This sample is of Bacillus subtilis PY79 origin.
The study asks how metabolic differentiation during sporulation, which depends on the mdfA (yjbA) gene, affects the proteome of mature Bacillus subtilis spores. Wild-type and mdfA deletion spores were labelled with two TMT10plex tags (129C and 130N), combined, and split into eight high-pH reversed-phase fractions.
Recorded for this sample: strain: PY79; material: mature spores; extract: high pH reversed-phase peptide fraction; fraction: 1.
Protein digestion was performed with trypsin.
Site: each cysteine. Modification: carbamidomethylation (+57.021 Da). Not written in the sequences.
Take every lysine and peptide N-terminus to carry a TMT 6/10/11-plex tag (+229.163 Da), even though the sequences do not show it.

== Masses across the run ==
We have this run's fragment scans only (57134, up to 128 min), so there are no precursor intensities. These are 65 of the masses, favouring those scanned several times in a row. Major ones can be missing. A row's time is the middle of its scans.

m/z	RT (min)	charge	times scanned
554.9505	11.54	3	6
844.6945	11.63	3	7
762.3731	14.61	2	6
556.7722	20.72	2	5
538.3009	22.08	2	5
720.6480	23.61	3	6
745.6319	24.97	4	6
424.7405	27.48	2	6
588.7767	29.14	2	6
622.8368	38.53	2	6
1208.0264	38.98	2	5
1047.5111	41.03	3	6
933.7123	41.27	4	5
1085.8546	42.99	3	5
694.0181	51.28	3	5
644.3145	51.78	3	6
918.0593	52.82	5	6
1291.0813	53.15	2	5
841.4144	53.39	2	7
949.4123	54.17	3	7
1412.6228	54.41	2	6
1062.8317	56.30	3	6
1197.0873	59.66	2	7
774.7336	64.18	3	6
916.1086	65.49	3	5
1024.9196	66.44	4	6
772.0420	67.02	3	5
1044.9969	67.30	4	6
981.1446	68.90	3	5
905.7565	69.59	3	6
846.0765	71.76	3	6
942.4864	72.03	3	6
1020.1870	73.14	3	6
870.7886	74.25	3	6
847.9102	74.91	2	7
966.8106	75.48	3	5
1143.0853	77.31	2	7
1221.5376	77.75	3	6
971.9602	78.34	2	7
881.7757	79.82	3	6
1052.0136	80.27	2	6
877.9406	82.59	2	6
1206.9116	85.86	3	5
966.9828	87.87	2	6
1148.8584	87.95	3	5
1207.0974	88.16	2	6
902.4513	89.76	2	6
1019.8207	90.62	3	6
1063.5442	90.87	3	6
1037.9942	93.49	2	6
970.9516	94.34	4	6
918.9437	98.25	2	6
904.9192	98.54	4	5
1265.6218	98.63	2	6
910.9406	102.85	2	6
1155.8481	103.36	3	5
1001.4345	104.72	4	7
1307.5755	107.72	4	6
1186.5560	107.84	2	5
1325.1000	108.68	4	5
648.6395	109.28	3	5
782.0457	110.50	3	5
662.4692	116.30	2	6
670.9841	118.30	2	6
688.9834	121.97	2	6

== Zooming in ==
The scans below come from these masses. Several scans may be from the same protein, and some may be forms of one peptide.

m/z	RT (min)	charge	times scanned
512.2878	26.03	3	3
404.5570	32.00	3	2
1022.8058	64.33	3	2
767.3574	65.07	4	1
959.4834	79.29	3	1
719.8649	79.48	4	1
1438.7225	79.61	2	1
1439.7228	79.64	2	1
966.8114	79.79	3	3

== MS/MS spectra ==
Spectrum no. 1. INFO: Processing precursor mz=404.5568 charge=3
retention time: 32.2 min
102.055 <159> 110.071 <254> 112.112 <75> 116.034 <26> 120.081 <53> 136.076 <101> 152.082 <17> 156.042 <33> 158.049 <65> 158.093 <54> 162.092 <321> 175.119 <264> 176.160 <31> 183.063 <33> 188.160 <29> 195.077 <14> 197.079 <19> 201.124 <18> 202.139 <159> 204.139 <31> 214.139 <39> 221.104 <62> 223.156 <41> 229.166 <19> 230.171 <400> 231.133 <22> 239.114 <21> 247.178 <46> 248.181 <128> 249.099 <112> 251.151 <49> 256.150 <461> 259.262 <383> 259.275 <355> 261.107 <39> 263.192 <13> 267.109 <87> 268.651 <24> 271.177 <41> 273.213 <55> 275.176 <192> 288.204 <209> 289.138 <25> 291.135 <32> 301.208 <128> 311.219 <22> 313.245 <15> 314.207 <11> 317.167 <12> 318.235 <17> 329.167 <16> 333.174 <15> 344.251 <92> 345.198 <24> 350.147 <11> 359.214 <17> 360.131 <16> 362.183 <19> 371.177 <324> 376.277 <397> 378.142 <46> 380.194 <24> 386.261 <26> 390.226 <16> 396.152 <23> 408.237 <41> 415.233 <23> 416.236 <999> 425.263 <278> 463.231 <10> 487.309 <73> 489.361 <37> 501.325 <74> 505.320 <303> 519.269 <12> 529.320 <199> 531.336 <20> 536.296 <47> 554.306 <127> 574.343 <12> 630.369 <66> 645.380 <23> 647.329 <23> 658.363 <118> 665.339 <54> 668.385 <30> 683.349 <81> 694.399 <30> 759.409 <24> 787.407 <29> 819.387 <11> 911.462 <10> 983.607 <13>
What it could be:
#1 ADLEEHLR, very strong, 99%
Matched peaks: imm. E at 102.06; imm. H at 110.07; y1-NH3 at 158.09; y1 at 175.12; whole tag at 230.17; y4-H2O++ at 268.65; y2-NH3 at 271.18; a1 at 273.21; y2 at 288.20; b1 at 301.21; y5-H2O++ at 333.17; internal-EHL-H2O at 362.18; internal-EEH-H2O at 378.14; internal-EHL at 380.19; internal-EEH at 396.15; y3-NH3 at 408.24; b2 at 416.24; y3 at 425.26; a3 at 501.33; b3 at 529.32; y4-H2O at 536.30; y4 at 554.31; a4 at 630.37; b4 at 658.36; y5-H2O at 665.34; y5 at 683.35; a5 at 759.41; b5 at 787.41; y7 at 911.46

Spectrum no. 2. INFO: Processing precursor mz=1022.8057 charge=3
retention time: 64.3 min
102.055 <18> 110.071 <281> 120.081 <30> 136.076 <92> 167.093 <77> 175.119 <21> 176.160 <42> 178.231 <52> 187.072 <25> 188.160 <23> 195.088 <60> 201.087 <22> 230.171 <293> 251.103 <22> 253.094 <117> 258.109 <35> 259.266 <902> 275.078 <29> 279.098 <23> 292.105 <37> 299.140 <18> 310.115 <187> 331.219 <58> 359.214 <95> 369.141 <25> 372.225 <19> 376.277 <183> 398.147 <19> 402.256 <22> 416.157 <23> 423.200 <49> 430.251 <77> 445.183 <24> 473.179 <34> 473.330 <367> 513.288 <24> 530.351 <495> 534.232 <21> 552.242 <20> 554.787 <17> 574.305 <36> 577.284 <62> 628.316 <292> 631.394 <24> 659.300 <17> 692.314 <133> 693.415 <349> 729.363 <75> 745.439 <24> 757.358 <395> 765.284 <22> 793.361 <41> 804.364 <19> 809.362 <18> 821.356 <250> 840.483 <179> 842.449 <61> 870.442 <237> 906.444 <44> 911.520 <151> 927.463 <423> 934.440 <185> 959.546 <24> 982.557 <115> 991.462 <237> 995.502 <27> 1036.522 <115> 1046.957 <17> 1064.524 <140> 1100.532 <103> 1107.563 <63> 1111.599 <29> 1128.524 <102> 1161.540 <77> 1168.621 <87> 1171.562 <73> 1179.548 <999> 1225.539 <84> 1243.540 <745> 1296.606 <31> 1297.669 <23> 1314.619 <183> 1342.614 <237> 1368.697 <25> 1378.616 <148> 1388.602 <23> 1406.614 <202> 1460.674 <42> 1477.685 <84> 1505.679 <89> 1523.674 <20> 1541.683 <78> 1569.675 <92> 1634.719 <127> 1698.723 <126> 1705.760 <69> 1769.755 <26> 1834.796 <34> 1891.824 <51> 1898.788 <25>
What it could be:
#1 EAM(+15.99)DEIGHDYYEAEGEAAFYGPK, very strong, 99%
Matched peaks: imm. E at 102.06; imm. H at 110.07; imm. F at 120.08; imm. Y at 136.08; internal-GH-CO at 167.09; internal-EG at 187.07; internal-GH at 195.09; internal-EA at 201.09; whole tag at 230.17; internal-DY-CO at 251.10; internal-HD at 253.09; internal-AEG at 258.11; internal-DY at 279.10; internal-GHD at 310.12; a1 at 331.22; b1 at 359.21; y1 at 376.28; a2 at 402.26; internal-HDY at 416.16; internal-IGHD at 423.20; b2 at 430.25; internal-GHDY at 473.18; y2 at 473.33; b3-CH4SO at 513.29; y3 at 530.35; b3 at 577.28; b4-CH4SO at 628.32; b4 at 692.31; y4 at 693.42; b5-CH4SO at 757.36; a5 at 793.36; b5 at 821.36; y5 at 840.48; b6-CH4SO at 870.44; a6 at 906.44; y6 at 911.52; b7-CH4SO at 927.46; b6 at 934.44; y7 at 982.56; b7 at 991.46; b8-CH4SO at 1064.52; a8 at 1100.53; y8 at 1111.60; b8 at 1128.52; y9 at 1168.62; y19-NH3++ at 1179.55; b9-H2O at 1225.54; b9 at 1243.54; y10 at 1297.67; b10-CH4SO at 1342.61; y11 at 1368.70; a10 at 1378.62; b10-H2O at 1388.60; b10 at 1406.61; b11-CH4SO at 1505.68; a11 at 1541.68; b11 at 1569.68; b12-CH4SO at 1634.72; b12 at 1698.72; b13-CH4SO at 1705.76; b13 at 1769.76; b14-CH4SO at 1834.80; b15-CH4SO at 1891.82; b14 at 1898.79

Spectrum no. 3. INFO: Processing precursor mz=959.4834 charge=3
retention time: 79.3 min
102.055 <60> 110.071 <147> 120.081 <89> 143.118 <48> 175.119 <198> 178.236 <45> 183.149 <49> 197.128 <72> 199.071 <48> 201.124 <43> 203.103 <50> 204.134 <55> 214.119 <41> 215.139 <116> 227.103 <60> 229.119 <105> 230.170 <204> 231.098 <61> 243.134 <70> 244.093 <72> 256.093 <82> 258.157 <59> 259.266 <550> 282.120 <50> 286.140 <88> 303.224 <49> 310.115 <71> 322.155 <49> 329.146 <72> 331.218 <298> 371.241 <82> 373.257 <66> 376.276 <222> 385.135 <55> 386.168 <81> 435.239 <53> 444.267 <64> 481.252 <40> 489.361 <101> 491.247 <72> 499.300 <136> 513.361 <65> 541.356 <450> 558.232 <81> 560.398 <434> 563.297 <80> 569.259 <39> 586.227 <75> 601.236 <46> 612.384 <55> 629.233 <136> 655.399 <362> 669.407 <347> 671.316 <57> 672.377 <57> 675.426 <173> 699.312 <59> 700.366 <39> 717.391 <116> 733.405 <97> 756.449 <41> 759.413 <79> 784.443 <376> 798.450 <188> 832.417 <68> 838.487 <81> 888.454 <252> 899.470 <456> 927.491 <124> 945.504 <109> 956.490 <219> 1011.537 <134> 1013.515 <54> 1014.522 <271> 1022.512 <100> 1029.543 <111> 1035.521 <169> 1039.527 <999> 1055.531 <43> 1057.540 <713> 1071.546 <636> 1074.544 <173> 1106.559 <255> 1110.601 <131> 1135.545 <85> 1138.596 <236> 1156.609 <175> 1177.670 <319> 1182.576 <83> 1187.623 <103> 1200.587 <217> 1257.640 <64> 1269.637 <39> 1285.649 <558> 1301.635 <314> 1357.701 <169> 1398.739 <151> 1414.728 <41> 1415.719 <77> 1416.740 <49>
What it could be:
#1 TPINEDGTVEIITEGSEEGLQIM(+15.99)R, very strong, 99%
Matched peaks: imm. E at 102.06; y1 at 175.12; whole tag at 230.17; y2-CH4SO at 258.16; a1 at 303.22; y2 at 322.16; b1 at 331.22; y3-CH4SO at 371.24; y3 at 435.24; y4-CH4SO at 499.30; a3 at 513.36; b3 at 541.36; y4 at 563.30; internal-PINED at 569.26; y5-CH4SO at 612.38; b4 at 655.40; y6-CH4SO at 669.41; y6 at 733.41; a5 at 756.45; b5 at 784.44; y7-CH4SO at 798.45; b6 at 899.47; y8-CH4SO at 927.49; b7 at 956.49; y9-CH4SO at 1014.52; a8 at 1029.54; b8-H2O at 1039.53; b8 at 1057.54; y10-CH4SO at 1071.55; y10 at 1135.55; b9-H2O at 1138.60; b9 at 1156.61; y11-CH4SO at 1200.59; b10 at 1285.65; y12-CH4SO at 1301.64; b11 at 1398.74; y13-CH4SO at 1414.73

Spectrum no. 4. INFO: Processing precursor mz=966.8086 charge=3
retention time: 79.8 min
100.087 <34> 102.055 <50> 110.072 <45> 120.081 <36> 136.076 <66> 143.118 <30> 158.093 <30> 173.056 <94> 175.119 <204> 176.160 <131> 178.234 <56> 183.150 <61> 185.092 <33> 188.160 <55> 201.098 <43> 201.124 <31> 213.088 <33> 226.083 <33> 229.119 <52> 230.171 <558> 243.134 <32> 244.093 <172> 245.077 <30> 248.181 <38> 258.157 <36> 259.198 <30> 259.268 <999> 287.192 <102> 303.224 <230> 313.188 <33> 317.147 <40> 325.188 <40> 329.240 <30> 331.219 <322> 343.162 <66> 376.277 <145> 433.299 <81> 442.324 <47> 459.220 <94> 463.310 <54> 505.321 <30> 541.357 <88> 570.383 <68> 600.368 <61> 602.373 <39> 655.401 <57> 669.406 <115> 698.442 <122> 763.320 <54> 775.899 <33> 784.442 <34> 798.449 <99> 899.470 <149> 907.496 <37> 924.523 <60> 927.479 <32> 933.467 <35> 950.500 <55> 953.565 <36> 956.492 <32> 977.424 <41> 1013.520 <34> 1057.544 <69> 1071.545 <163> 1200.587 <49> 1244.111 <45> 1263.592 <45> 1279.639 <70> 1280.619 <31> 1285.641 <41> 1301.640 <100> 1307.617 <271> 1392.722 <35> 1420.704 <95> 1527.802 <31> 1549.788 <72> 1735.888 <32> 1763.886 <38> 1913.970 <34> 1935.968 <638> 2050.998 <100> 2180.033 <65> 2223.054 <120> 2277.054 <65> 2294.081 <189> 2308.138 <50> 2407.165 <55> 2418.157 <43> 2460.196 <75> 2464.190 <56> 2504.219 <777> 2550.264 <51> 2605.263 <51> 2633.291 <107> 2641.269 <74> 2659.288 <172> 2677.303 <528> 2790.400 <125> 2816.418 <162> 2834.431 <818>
Compared with scan 3, the neutral mass is about 21.98 Da heavier. Recurring here: scan 3's b1, b3, b4, b5, b6, b7, b8 and y1.
What it could be:
#1 TPINEDGTVEIITEGSEEGLQIM(+15.99)R, carrying a sodium ion in place of a proton (+21.982 Da) at an undetermined site, moderate, 75%
#2 anything else, very weak, 25%
Matched peaks: imm. E at 102.06; y1-NH3 at 158.09; y1 at 175.12; whole tag at 230.17; y2-CH4SO at 258.16; a1 at 303.22; b1 at 331.22; b3 at 541.36; b4 at 655.40; y6-CH4SO at 669.41; b5 at 784.44; y7-CH4SO at 798.45; b6 at 899.47; b7 at 956.49; b8 at 1057.54; y10-CH4SO at 1071.55; y11-CH4SO at 1200.59; y12-CH4SO at 1301.64; y14-CH4SO at 1527.80; a14 at 1735.89; b14 at 1763.89; y18-CH4SO at 1935.97; y19-CH4SO at 2051.00; y20-CH4SO at 2180.03; b19 at 2223.05; y21-CH4SO at 2294.08; y22-CH4SO at 2407.17; b21 at 2464.19; y23-CH4SO at 2504.22

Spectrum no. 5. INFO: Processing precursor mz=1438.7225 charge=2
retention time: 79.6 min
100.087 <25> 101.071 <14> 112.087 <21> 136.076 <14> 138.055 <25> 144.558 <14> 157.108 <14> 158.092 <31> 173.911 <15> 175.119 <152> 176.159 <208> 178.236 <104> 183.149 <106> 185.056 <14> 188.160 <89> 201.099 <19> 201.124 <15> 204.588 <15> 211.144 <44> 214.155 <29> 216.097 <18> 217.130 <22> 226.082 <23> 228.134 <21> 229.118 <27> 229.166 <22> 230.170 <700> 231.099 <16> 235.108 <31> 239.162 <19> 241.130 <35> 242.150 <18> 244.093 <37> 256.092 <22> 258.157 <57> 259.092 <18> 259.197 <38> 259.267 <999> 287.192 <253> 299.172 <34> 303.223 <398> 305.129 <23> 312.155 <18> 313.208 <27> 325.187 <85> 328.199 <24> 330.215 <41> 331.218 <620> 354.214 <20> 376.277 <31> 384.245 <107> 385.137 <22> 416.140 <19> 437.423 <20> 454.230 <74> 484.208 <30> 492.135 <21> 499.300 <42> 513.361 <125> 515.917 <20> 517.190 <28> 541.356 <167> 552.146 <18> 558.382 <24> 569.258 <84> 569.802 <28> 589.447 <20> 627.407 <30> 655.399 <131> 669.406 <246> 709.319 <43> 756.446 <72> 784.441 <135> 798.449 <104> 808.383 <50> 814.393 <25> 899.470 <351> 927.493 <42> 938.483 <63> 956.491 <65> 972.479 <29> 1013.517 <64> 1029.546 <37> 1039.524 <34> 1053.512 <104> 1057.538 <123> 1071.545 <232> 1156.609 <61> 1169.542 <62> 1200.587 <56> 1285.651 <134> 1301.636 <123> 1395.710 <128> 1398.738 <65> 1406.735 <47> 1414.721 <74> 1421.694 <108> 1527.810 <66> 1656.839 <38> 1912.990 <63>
The same neutral mass as scan 3, at another charge and at about the same time. The peaks in common include that scan's b5, b6, b7, b8, b9, b10, b11 and y1.
What it could be:
#1 TPINEDGTVEIITEGSEEGLQIM(+15.99)R, strong, 90%
Matched peaks: imm. Q at 101.07; imm. R-NH3 at 112.09; y1-H2O at 157.11; y1-NH3 at 158.09; y1 at 175.12; whole tag at 230.17; y2-CH4SO at 258.16; internal-GLQ at 299.17; a1 at 303.22; y2-NH3 at 305.13; internal-PIN at 325.19; b1 at 331.22; internal-NEDG at 416.14; internal-PINE at 454.23; y4-CH4SO at 499.30; a3 at 513.36; b3 at 541.36; internal-PINED at 569.26; a4 at 627.41; b4 at 655.40; y6-CH4SO at 669.41; a5 at 756.45; b5 at 784.44; y7-CH4SO at 798.45; b6 at 899.47; y8-CH4SO at 927.49; b7-H2O at 938.48; b7 at 956.49; a8 at 1029.55; b8-H2O at 1039.52; b8 at 1057.54; y10-CH4SO at 1071.55; b9 at 1156.61; y11-CH4SO at 1200.59; b10 at 1285.65; y12-CH4SO at 1301.64; b11 at 1398.74; precursor-CH4SO++ at 1406.74; y13-CH4SO at 1414.72; y14-CH4SO at 1527.81; y15-CH4SO at 1656.84

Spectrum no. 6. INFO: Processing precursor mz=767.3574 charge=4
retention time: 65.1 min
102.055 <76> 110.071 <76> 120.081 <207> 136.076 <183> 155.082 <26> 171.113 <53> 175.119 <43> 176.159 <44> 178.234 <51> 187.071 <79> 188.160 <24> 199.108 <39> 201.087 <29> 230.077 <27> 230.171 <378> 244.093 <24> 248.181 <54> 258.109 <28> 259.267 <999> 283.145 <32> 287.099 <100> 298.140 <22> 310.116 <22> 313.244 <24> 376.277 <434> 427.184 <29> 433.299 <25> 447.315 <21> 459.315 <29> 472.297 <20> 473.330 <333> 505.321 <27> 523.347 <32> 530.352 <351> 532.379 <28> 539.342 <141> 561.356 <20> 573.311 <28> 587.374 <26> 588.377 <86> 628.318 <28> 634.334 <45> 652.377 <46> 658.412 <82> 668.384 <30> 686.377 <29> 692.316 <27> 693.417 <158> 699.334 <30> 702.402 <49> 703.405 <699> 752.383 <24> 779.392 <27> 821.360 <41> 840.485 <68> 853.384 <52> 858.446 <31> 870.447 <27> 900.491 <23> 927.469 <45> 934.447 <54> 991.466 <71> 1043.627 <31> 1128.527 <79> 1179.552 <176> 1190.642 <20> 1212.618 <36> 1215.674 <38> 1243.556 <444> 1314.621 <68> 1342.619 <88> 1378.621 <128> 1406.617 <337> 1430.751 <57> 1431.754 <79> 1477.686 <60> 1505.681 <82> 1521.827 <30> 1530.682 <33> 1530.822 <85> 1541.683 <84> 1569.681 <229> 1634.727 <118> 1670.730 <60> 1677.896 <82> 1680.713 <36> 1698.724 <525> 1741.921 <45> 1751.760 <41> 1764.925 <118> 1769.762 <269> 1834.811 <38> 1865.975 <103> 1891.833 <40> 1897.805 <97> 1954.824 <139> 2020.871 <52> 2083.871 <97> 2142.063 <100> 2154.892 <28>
The same neutral mass as scan 2, at another charge. Recurring here: that scan's b11, b12, b13, y1, y2, y3, y4 and y5.
What it could be:
#1 EAM(+15.99)DEIGHDYYEAEGEAAFYGPK, very strong, 99%
Matched peaks: imm. E at 102.06; imm. H at 110.07; imm. F at 120.08; imm. Y at 136.08; internal-GP at 155.08; internal-IG at 171.11; internal-EG at 187.07; internal-EA at 201.09; whole tag at 230.17; internal-AEG at 258.11; internal-GHD at 310.12; y1 at 376.28; y2 at 473.33; y3 at 530.35; b4-CH4SO at 628.32; b4 at 692.32; y4 at 693.42; b5 at 821.36; y5 at 840.49; b6-CH4SO at 870.45; b7-CH4SO at 927.47; b6 at 934.45; b7 at 991.47; b8 at 1128.53; y19-NH3++ at 1179.55; b9 at 1243.56; b10-CH4SO at 1342.62; a10 at 1378.62; b10 at 1406.62; b11-CH4SO at 1505.68; a11 at 1541.68; b11 at 1569.68; b12-CH4SO at 1634.73; a12 at 1670.73; b12-H2O at 1680.71; b12 at 1698.72; b13-H2O at 1751.76; b13 at 1769.76; b14-CH4SO at 1834.81; b15-CH4SO at 1891.83; b16-CH4SO at 2020.87

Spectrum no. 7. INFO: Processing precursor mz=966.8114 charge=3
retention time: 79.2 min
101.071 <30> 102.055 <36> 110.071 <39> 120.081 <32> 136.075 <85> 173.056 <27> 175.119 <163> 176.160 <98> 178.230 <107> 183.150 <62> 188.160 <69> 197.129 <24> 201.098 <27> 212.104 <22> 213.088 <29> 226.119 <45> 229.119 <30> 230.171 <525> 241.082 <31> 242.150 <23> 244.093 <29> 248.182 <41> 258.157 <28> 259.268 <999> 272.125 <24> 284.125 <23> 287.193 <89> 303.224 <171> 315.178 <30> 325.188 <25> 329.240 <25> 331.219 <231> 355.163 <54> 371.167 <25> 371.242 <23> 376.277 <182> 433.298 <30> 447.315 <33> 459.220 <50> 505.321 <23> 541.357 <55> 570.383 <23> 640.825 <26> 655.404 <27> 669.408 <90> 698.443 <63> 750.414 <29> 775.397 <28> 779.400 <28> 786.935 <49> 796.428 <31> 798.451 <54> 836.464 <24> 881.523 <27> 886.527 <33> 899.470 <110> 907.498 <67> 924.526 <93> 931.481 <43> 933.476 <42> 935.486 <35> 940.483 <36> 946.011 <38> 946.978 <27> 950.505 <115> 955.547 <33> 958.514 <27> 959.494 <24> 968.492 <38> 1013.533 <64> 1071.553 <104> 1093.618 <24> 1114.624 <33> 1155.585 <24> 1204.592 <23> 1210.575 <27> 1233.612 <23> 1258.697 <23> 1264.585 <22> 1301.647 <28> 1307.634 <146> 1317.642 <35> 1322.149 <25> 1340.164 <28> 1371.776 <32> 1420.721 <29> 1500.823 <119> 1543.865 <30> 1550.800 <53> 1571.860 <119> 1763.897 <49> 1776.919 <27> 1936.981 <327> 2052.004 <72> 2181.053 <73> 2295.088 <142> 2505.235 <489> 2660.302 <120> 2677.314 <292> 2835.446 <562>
What it could be:
#1 TPINEDGTVEIITEGSEEGLQIM(+15.99)R plus a sodium ion in place of a proton (+21.982 Da), site not determined, weak, 40%
#2 anything else, weak, 60%
Matched peaks: imm. Q at 101.07; imm. E at 102.06; y1 at 175.12; whole tag at 230.17; y2-CH4SO at 258.16; a1 at 303.22; b1 at 331.22; y3-CH4SO at 371.24; b3 at 541.36; b4 at 655.40; y6-CH4SO at 669.41; y7-CH4SO at 798.45; b6 at 899.47; y10-CH4SO at 1071.55; y11 at 1264.59; y12-CH4SO at 1301.65; b10 at 1307.63; b11 at 1420.72; b14 at 1763.90

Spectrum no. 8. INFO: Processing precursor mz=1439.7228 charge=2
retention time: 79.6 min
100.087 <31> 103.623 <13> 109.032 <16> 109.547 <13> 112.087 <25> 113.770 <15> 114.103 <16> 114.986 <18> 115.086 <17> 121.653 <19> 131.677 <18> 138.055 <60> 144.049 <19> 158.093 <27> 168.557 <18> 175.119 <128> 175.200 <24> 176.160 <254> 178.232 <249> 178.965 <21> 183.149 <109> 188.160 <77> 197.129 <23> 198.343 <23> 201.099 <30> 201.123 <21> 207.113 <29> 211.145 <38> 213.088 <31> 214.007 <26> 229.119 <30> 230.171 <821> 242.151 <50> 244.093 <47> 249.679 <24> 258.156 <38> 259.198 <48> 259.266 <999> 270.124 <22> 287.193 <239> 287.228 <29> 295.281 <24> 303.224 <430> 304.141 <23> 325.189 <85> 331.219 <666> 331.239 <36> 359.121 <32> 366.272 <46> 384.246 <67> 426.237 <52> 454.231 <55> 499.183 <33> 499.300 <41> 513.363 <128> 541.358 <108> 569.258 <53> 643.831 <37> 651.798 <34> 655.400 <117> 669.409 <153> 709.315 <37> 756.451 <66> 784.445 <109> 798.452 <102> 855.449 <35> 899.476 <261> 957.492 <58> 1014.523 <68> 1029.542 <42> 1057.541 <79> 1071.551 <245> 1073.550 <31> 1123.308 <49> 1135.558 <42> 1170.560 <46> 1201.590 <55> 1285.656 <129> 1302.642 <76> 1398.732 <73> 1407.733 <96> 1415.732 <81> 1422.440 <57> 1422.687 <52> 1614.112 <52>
What it could be:
#1 TPINEDGTVEIITEGSEEGLQIM(+15.99)R with an M+2 precursor, strong, 90%
Matched peaks: imm. R-NH3 at 112.09; y1-NH3 at 158.09; y1 at 175.12; whole tag at 230.17; y2-CH4SO at 258.16; a1 at 303.22; internal-PIN at 325.19; b1 at 331.22; internal-NED at 359.12; internal-PINE at 454.23; y4-CH4SO at 499.30; a3 at 513.36; b3 at 541.36; internal-PINED at 569.26; b4 at 655.40; y6-CH4SO at 669.41; a5 at 756.45; b5 at 784.45; y7-CH4SO at 798.45; b6 at 899.48; y9-CH4SO at 1014.52; a8 at 1029.54; b8 at 1057.54; y10-CH4SO at 1071.55; y10 at 1135.56; b10 at 1285.66; b11 at 1398.73

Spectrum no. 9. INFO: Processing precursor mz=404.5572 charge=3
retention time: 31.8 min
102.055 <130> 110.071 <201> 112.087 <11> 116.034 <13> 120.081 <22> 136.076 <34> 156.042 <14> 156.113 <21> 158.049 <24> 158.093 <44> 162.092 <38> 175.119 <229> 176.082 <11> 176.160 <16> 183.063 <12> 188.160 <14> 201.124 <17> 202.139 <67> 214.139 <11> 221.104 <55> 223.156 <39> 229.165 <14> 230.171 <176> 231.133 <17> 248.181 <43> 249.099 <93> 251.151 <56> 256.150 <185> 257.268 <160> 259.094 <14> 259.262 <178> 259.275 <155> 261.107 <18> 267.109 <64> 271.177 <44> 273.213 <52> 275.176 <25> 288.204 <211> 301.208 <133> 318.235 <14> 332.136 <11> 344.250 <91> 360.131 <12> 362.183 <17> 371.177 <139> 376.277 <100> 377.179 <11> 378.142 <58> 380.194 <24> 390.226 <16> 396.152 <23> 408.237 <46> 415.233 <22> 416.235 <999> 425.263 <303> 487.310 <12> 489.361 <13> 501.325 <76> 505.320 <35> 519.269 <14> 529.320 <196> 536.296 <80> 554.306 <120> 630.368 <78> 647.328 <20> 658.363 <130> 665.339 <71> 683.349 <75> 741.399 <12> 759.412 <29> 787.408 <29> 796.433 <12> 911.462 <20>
Same precursor as scan 1 and at about the same time. The peaks in common include scan 1's b4, b5, y1, y2, y3, y4, y5 and y7.
What it could be:
#1 ADLEEHLR, very strong, 99%
Matched peaks: imm. E at 102.06; imm. H at 110.07; imm. R-NH3 at 112.09; y1-NH3 at 158.09; y1 at 175.12; internal-HL-CO at 223.16; whole tag at 230.17; internal-EH-H2O at 249.10; internal-HL at 251.15; internal-EE at 259.09; internal-EH at 267.11; y2-NH3 at 271.18; a1 at 273.21; y2 at 288.20; b1 at 301.21; internal-EHL-H2O at 362.18; internal-EEH-H2O at 378.14; internal-EHL at 380.19; internal-EEH at 396.15; y3-NH3 at 408.24; b2 at 416.24; y3 at 425.26; a3 at 501.33; b3 at 529.32; y4-H2O at 536.30; y4 at 554.31; a4 at 630.37; b4 at 658.36; y5-H2O at 665.34; y5 at 683.35; a5 at 759.41; b5 at 787.41; y6 at 796.43; y7 at 911.46

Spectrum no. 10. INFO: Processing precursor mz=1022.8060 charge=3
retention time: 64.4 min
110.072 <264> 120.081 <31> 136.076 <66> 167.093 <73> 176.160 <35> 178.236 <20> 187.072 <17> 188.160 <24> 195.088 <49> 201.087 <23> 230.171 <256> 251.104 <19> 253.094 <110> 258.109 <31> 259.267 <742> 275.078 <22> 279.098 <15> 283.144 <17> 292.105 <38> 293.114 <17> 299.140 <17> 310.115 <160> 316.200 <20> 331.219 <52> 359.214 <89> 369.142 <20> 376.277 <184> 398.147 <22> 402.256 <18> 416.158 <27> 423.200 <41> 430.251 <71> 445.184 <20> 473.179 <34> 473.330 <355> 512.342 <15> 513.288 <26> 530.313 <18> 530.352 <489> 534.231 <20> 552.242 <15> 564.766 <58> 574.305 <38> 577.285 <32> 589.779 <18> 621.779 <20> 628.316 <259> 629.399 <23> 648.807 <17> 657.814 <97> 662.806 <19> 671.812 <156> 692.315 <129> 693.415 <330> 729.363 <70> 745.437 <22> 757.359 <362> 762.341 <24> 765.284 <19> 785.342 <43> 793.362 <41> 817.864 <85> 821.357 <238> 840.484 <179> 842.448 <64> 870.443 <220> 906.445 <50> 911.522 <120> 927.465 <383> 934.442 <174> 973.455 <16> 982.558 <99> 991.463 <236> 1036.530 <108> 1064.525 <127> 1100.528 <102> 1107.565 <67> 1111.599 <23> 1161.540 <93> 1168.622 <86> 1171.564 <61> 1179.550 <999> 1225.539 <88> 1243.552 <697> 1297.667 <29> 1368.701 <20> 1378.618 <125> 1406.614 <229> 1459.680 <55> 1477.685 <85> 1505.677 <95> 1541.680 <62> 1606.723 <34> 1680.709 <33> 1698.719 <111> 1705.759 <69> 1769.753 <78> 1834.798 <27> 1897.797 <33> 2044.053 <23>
The same precursor as scan 2 and at about the same time. The peaks in common include that scan's y4, y5, y6, y7, y8, y9, y10 and y11.
What it could be:
#1 EAM(+15.99)DEIGHDYYEAEGEAAFYGPK, very strong, 99%
Matched peaks: imm. H at 110.07; imm. F at 120.08; imm. Y at 136.08; internal-GH-CO at 167.09; internal-EG at 187.07; internal-GH at 195.09; internal-EA at 201.09; whole tag at 230.17; internal-DY-CO at 251.10; internal-HD at 253.09; internal-AEG at 258.11; internal-DY at 279.10; internal-YE at 293.11; internal-GHD at 310.12; a1 at 331.22; b1 at 359.21; y1 at 376.28; a2 at 402.26; internal-HDY at 416.16; internal-IGHD at 423.20; b2 at 430.25; internal-GHDY at 473.18; y2 at 473.33; y3-H2O at 512.34; b3-CH4SO at 513.29; y3 at 530.35; b8++ at 564.77; b3 at 577.29; b4-CH4SO at 628.32; b4 at 692.32; y4 at 693.42; b5-CH4SO at 757.36; b11++ at 785.34; a5 at 793.36; b5 at 821.36; y5 at 840.48; b6-CH4SO at 870.44; a6 at 906.45; y6 at 911.52; b7-CH4SO at 927.47; b6 at 934.44; b7-H2O at 973.46; y7 at 982.56; b7 at 991.46; b8-CH4SO at 1064.53; y8 at 1111.60; y9 at 1168.62; y19-NH3++ at 1179.55; b9-H2O at 1225.54; b9 at 1243.55; y10 at 1297.67; y11 at 1368.70; a10 at 1378.62; b10 at 1406.61; b11-CH4SO at 1505.68; b12-H2O at 1680.71; b12 at 1698.72; b13-CH4SO at 1705.76; b13 at 1769.75; b14-CH4SO at 1834.80

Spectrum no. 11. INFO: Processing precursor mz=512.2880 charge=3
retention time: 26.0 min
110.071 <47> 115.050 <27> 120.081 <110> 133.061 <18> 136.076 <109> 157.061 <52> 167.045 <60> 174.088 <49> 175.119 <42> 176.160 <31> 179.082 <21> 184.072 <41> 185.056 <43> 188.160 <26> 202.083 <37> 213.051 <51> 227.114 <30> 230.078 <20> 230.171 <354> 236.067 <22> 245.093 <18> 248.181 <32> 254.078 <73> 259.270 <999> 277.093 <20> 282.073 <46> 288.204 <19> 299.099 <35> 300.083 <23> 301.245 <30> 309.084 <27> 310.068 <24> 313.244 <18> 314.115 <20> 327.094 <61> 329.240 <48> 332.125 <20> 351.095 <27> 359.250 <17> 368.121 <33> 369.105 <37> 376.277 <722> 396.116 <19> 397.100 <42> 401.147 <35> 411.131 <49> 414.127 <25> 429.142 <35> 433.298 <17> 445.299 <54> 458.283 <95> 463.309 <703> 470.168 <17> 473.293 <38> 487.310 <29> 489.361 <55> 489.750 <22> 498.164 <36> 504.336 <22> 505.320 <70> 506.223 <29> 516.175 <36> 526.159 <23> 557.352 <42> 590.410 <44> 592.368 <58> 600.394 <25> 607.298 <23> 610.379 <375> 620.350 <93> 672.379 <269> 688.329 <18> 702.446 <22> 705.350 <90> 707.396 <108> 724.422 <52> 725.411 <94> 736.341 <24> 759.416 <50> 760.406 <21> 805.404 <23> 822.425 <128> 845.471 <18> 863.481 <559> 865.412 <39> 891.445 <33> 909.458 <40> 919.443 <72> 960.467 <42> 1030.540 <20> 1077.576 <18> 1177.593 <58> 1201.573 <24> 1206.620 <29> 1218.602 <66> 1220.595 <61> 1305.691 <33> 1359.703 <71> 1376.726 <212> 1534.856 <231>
What it could be:
#1 VEVDSRDEK, very strong, 99%
Matched peaks: whole tag at 230.17; a1 at 301.25; b1 at 329.24; y1-NH3 at 359.25; y1 at 376.28; b2 at 458.28; y2-H2O at 487.31; y2 at 505.32; b3 at 557.35; y3 at 620.35; b4 at 672.38; b5 at 759.42; y5-H2O at 845.47; y5 at 863.48; b7 at 1030.54; y7 at 1077.58; y8 at 1206.62; precursor at 1534.86

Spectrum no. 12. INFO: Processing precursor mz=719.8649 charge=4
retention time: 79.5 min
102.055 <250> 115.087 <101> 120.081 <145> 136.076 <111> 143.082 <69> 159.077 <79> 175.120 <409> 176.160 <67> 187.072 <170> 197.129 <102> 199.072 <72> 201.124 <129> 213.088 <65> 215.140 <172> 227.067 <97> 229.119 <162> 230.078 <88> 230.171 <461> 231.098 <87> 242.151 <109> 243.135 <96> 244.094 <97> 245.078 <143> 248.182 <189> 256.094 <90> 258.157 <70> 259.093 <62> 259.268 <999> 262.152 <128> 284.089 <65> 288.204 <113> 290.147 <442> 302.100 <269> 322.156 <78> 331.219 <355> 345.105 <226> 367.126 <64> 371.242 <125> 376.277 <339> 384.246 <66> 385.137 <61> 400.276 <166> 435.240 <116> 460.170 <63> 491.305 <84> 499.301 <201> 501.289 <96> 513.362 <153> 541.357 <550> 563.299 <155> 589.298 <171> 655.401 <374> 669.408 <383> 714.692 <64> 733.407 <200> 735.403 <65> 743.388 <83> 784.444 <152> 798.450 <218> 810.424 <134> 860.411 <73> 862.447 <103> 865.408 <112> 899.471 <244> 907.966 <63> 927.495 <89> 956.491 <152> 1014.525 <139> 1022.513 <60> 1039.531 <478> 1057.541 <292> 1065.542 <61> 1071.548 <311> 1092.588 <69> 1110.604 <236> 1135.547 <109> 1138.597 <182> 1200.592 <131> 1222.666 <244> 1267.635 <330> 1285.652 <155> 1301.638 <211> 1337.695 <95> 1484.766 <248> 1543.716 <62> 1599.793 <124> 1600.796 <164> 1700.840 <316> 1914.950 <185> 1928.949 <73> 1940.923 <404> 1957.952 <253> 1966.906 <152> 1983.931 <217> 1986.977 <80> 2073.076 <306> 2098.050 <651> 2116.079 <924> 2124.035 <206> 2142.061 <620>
The same neutral mass as scan 5, at another charge and at about the same time. Shared peaks include scan 5's b3, b4, b5, b6, b7, b8, b10 and y1.
What it could be:
#1 TPINEDGTVEIITEGSEEGLQIM(+15.99)R, very strong, 99%
Matched peaks: imm. E at 102.06; y1 at 175.12; whole tag at 230.17; y2-CH4SO at 258.16; internal-EDG-H2O at 284.09; internal-EDG at 302.10; y2 at 322.16; b1 at 331.22; y3-CH4SO at 371.24; a2 at 400.28; y3 at 435.24; y4-CH4SO at 499.30; a3 at 513.36; b3 at 541.36; y4 at 563.30; b4 at 655.40; y6-CH4SO at 669.41; y6 at 733.41; b5 at 784.44; y7-CH4SO at 798.45; y7 at 862.45; b6 at 899.47; y8-CH4SO at 927.50; b7 at 956.49; y9-CH4SO at 1014.53; b8-H2O at 1039.53; b8 at 1057.54; y10-CH4SO at 1071.55; y10 at 1135.55; b9-H2O at 1138.60; y11-CH4SO at 1200.59; b10-H2O at 1267.64; b10 at 1285.65; y12-CH4SO at 1301.64

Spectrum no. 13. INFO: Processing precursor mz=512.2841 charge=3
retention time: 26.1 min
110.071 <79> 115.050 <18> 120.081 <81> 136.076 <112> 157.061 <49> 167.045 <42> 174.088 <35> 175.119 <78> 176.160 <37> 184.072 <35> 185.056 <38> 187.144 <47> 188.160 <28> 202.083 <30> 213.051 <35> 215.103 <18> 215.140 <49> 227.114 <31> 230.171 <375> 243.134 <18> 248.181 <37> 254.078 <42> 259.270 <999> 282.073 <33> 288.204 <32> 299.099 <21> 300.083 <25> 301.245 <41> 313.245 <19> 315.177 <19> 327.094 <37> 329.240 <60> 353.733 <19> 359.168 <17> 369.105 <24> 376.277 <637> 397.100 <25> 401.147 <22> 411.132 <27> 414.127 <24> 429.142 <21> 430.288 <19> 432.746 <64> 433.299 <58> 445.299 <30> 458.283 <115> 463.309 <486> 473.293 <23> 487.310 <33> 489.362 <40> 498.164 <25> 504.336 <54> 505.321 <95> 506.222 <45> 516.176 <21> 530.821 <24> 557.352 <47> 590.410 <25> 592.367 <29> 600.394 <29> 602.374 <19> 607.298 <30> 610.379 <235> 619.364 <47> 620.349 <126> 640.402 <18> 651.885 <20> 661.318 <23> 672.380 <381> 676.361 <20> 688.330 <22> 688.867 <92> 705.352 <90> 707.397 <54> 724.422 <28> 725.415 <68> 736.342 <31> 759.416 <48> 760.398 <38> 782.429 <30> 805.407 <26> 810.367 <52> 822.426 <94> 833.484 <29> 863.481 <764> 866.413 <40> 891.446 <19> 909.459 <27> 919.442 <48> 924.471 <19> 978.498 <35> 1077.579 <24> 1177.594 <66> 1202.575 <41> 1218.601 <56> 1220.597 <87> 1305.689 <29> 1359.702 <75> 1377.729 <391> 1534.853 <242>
Same precursor as scan 11 and at about the same time. The peaks in common include that scan's b3, b4, b5, y1, y2, y3, y5 and y7.
What it could be:
#1 VEVDSRDEK, strong, 90%
Matched peaks: whole tag at 230.17; a1 at 301.25; b1 at 329.24; internal-DSR at 359.17; y1 at 376.28; a2 at 430.29; b2 at 458.28; y2-H2O at 487.31; y2 at 505.32; b3 at 557.35; y3 at 620.35; b4 at 672.38; b5 at 759.42; y5 at 863.48; y7 at 1077.58; precursor at 1534.85

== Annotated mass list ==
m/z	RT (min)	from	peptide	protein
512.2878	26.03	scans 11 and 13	VEVDSRDEK	thrS
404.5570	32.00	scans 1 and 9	ADLEEHLR	thrS
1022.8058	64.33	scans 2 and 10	EAM(+15.99)DEIGHDYYEAEGEAAFYGPK	thrS
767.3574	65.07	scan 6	EAM(+15.99)DEIGHDYYEAEGEAAFYGPK	thrS
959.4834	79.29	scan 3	TPINEDGTVEIITEGSEEGLQIM(+15.99)R	thrS
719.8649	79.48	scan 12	TPINEDGTVEIITEGSEEGLQIM(+15.99)R	thrS
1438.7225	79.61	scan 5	TPINEDGTVEIITEGSEEGLQIM(+15.99)R	thrS
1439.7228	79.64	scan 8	TPINEDGTVEIITEGSEEGLQIM(+15.99)R with an M+2 precursor	thrS
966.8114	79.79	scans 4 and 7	TPINEDGTVEIITEGSEEGLQIM(+15.99)R + a sodium ion in place of a proton (+21.982 Da) (site open) (uncertain)	thrS, if the peptide is right

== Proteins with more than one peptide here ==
- Scans 1, 2, 3, 5, 6, 8, 9, 10, 11, 12 and 13: 4 peptides of Threonine--tRNA ligase 1 (thrS, P18255). These scans cover residues 52-75, 229-236, 451-473 and 578-586 of its 643 residues. Scans 4 and 7 may belong here too.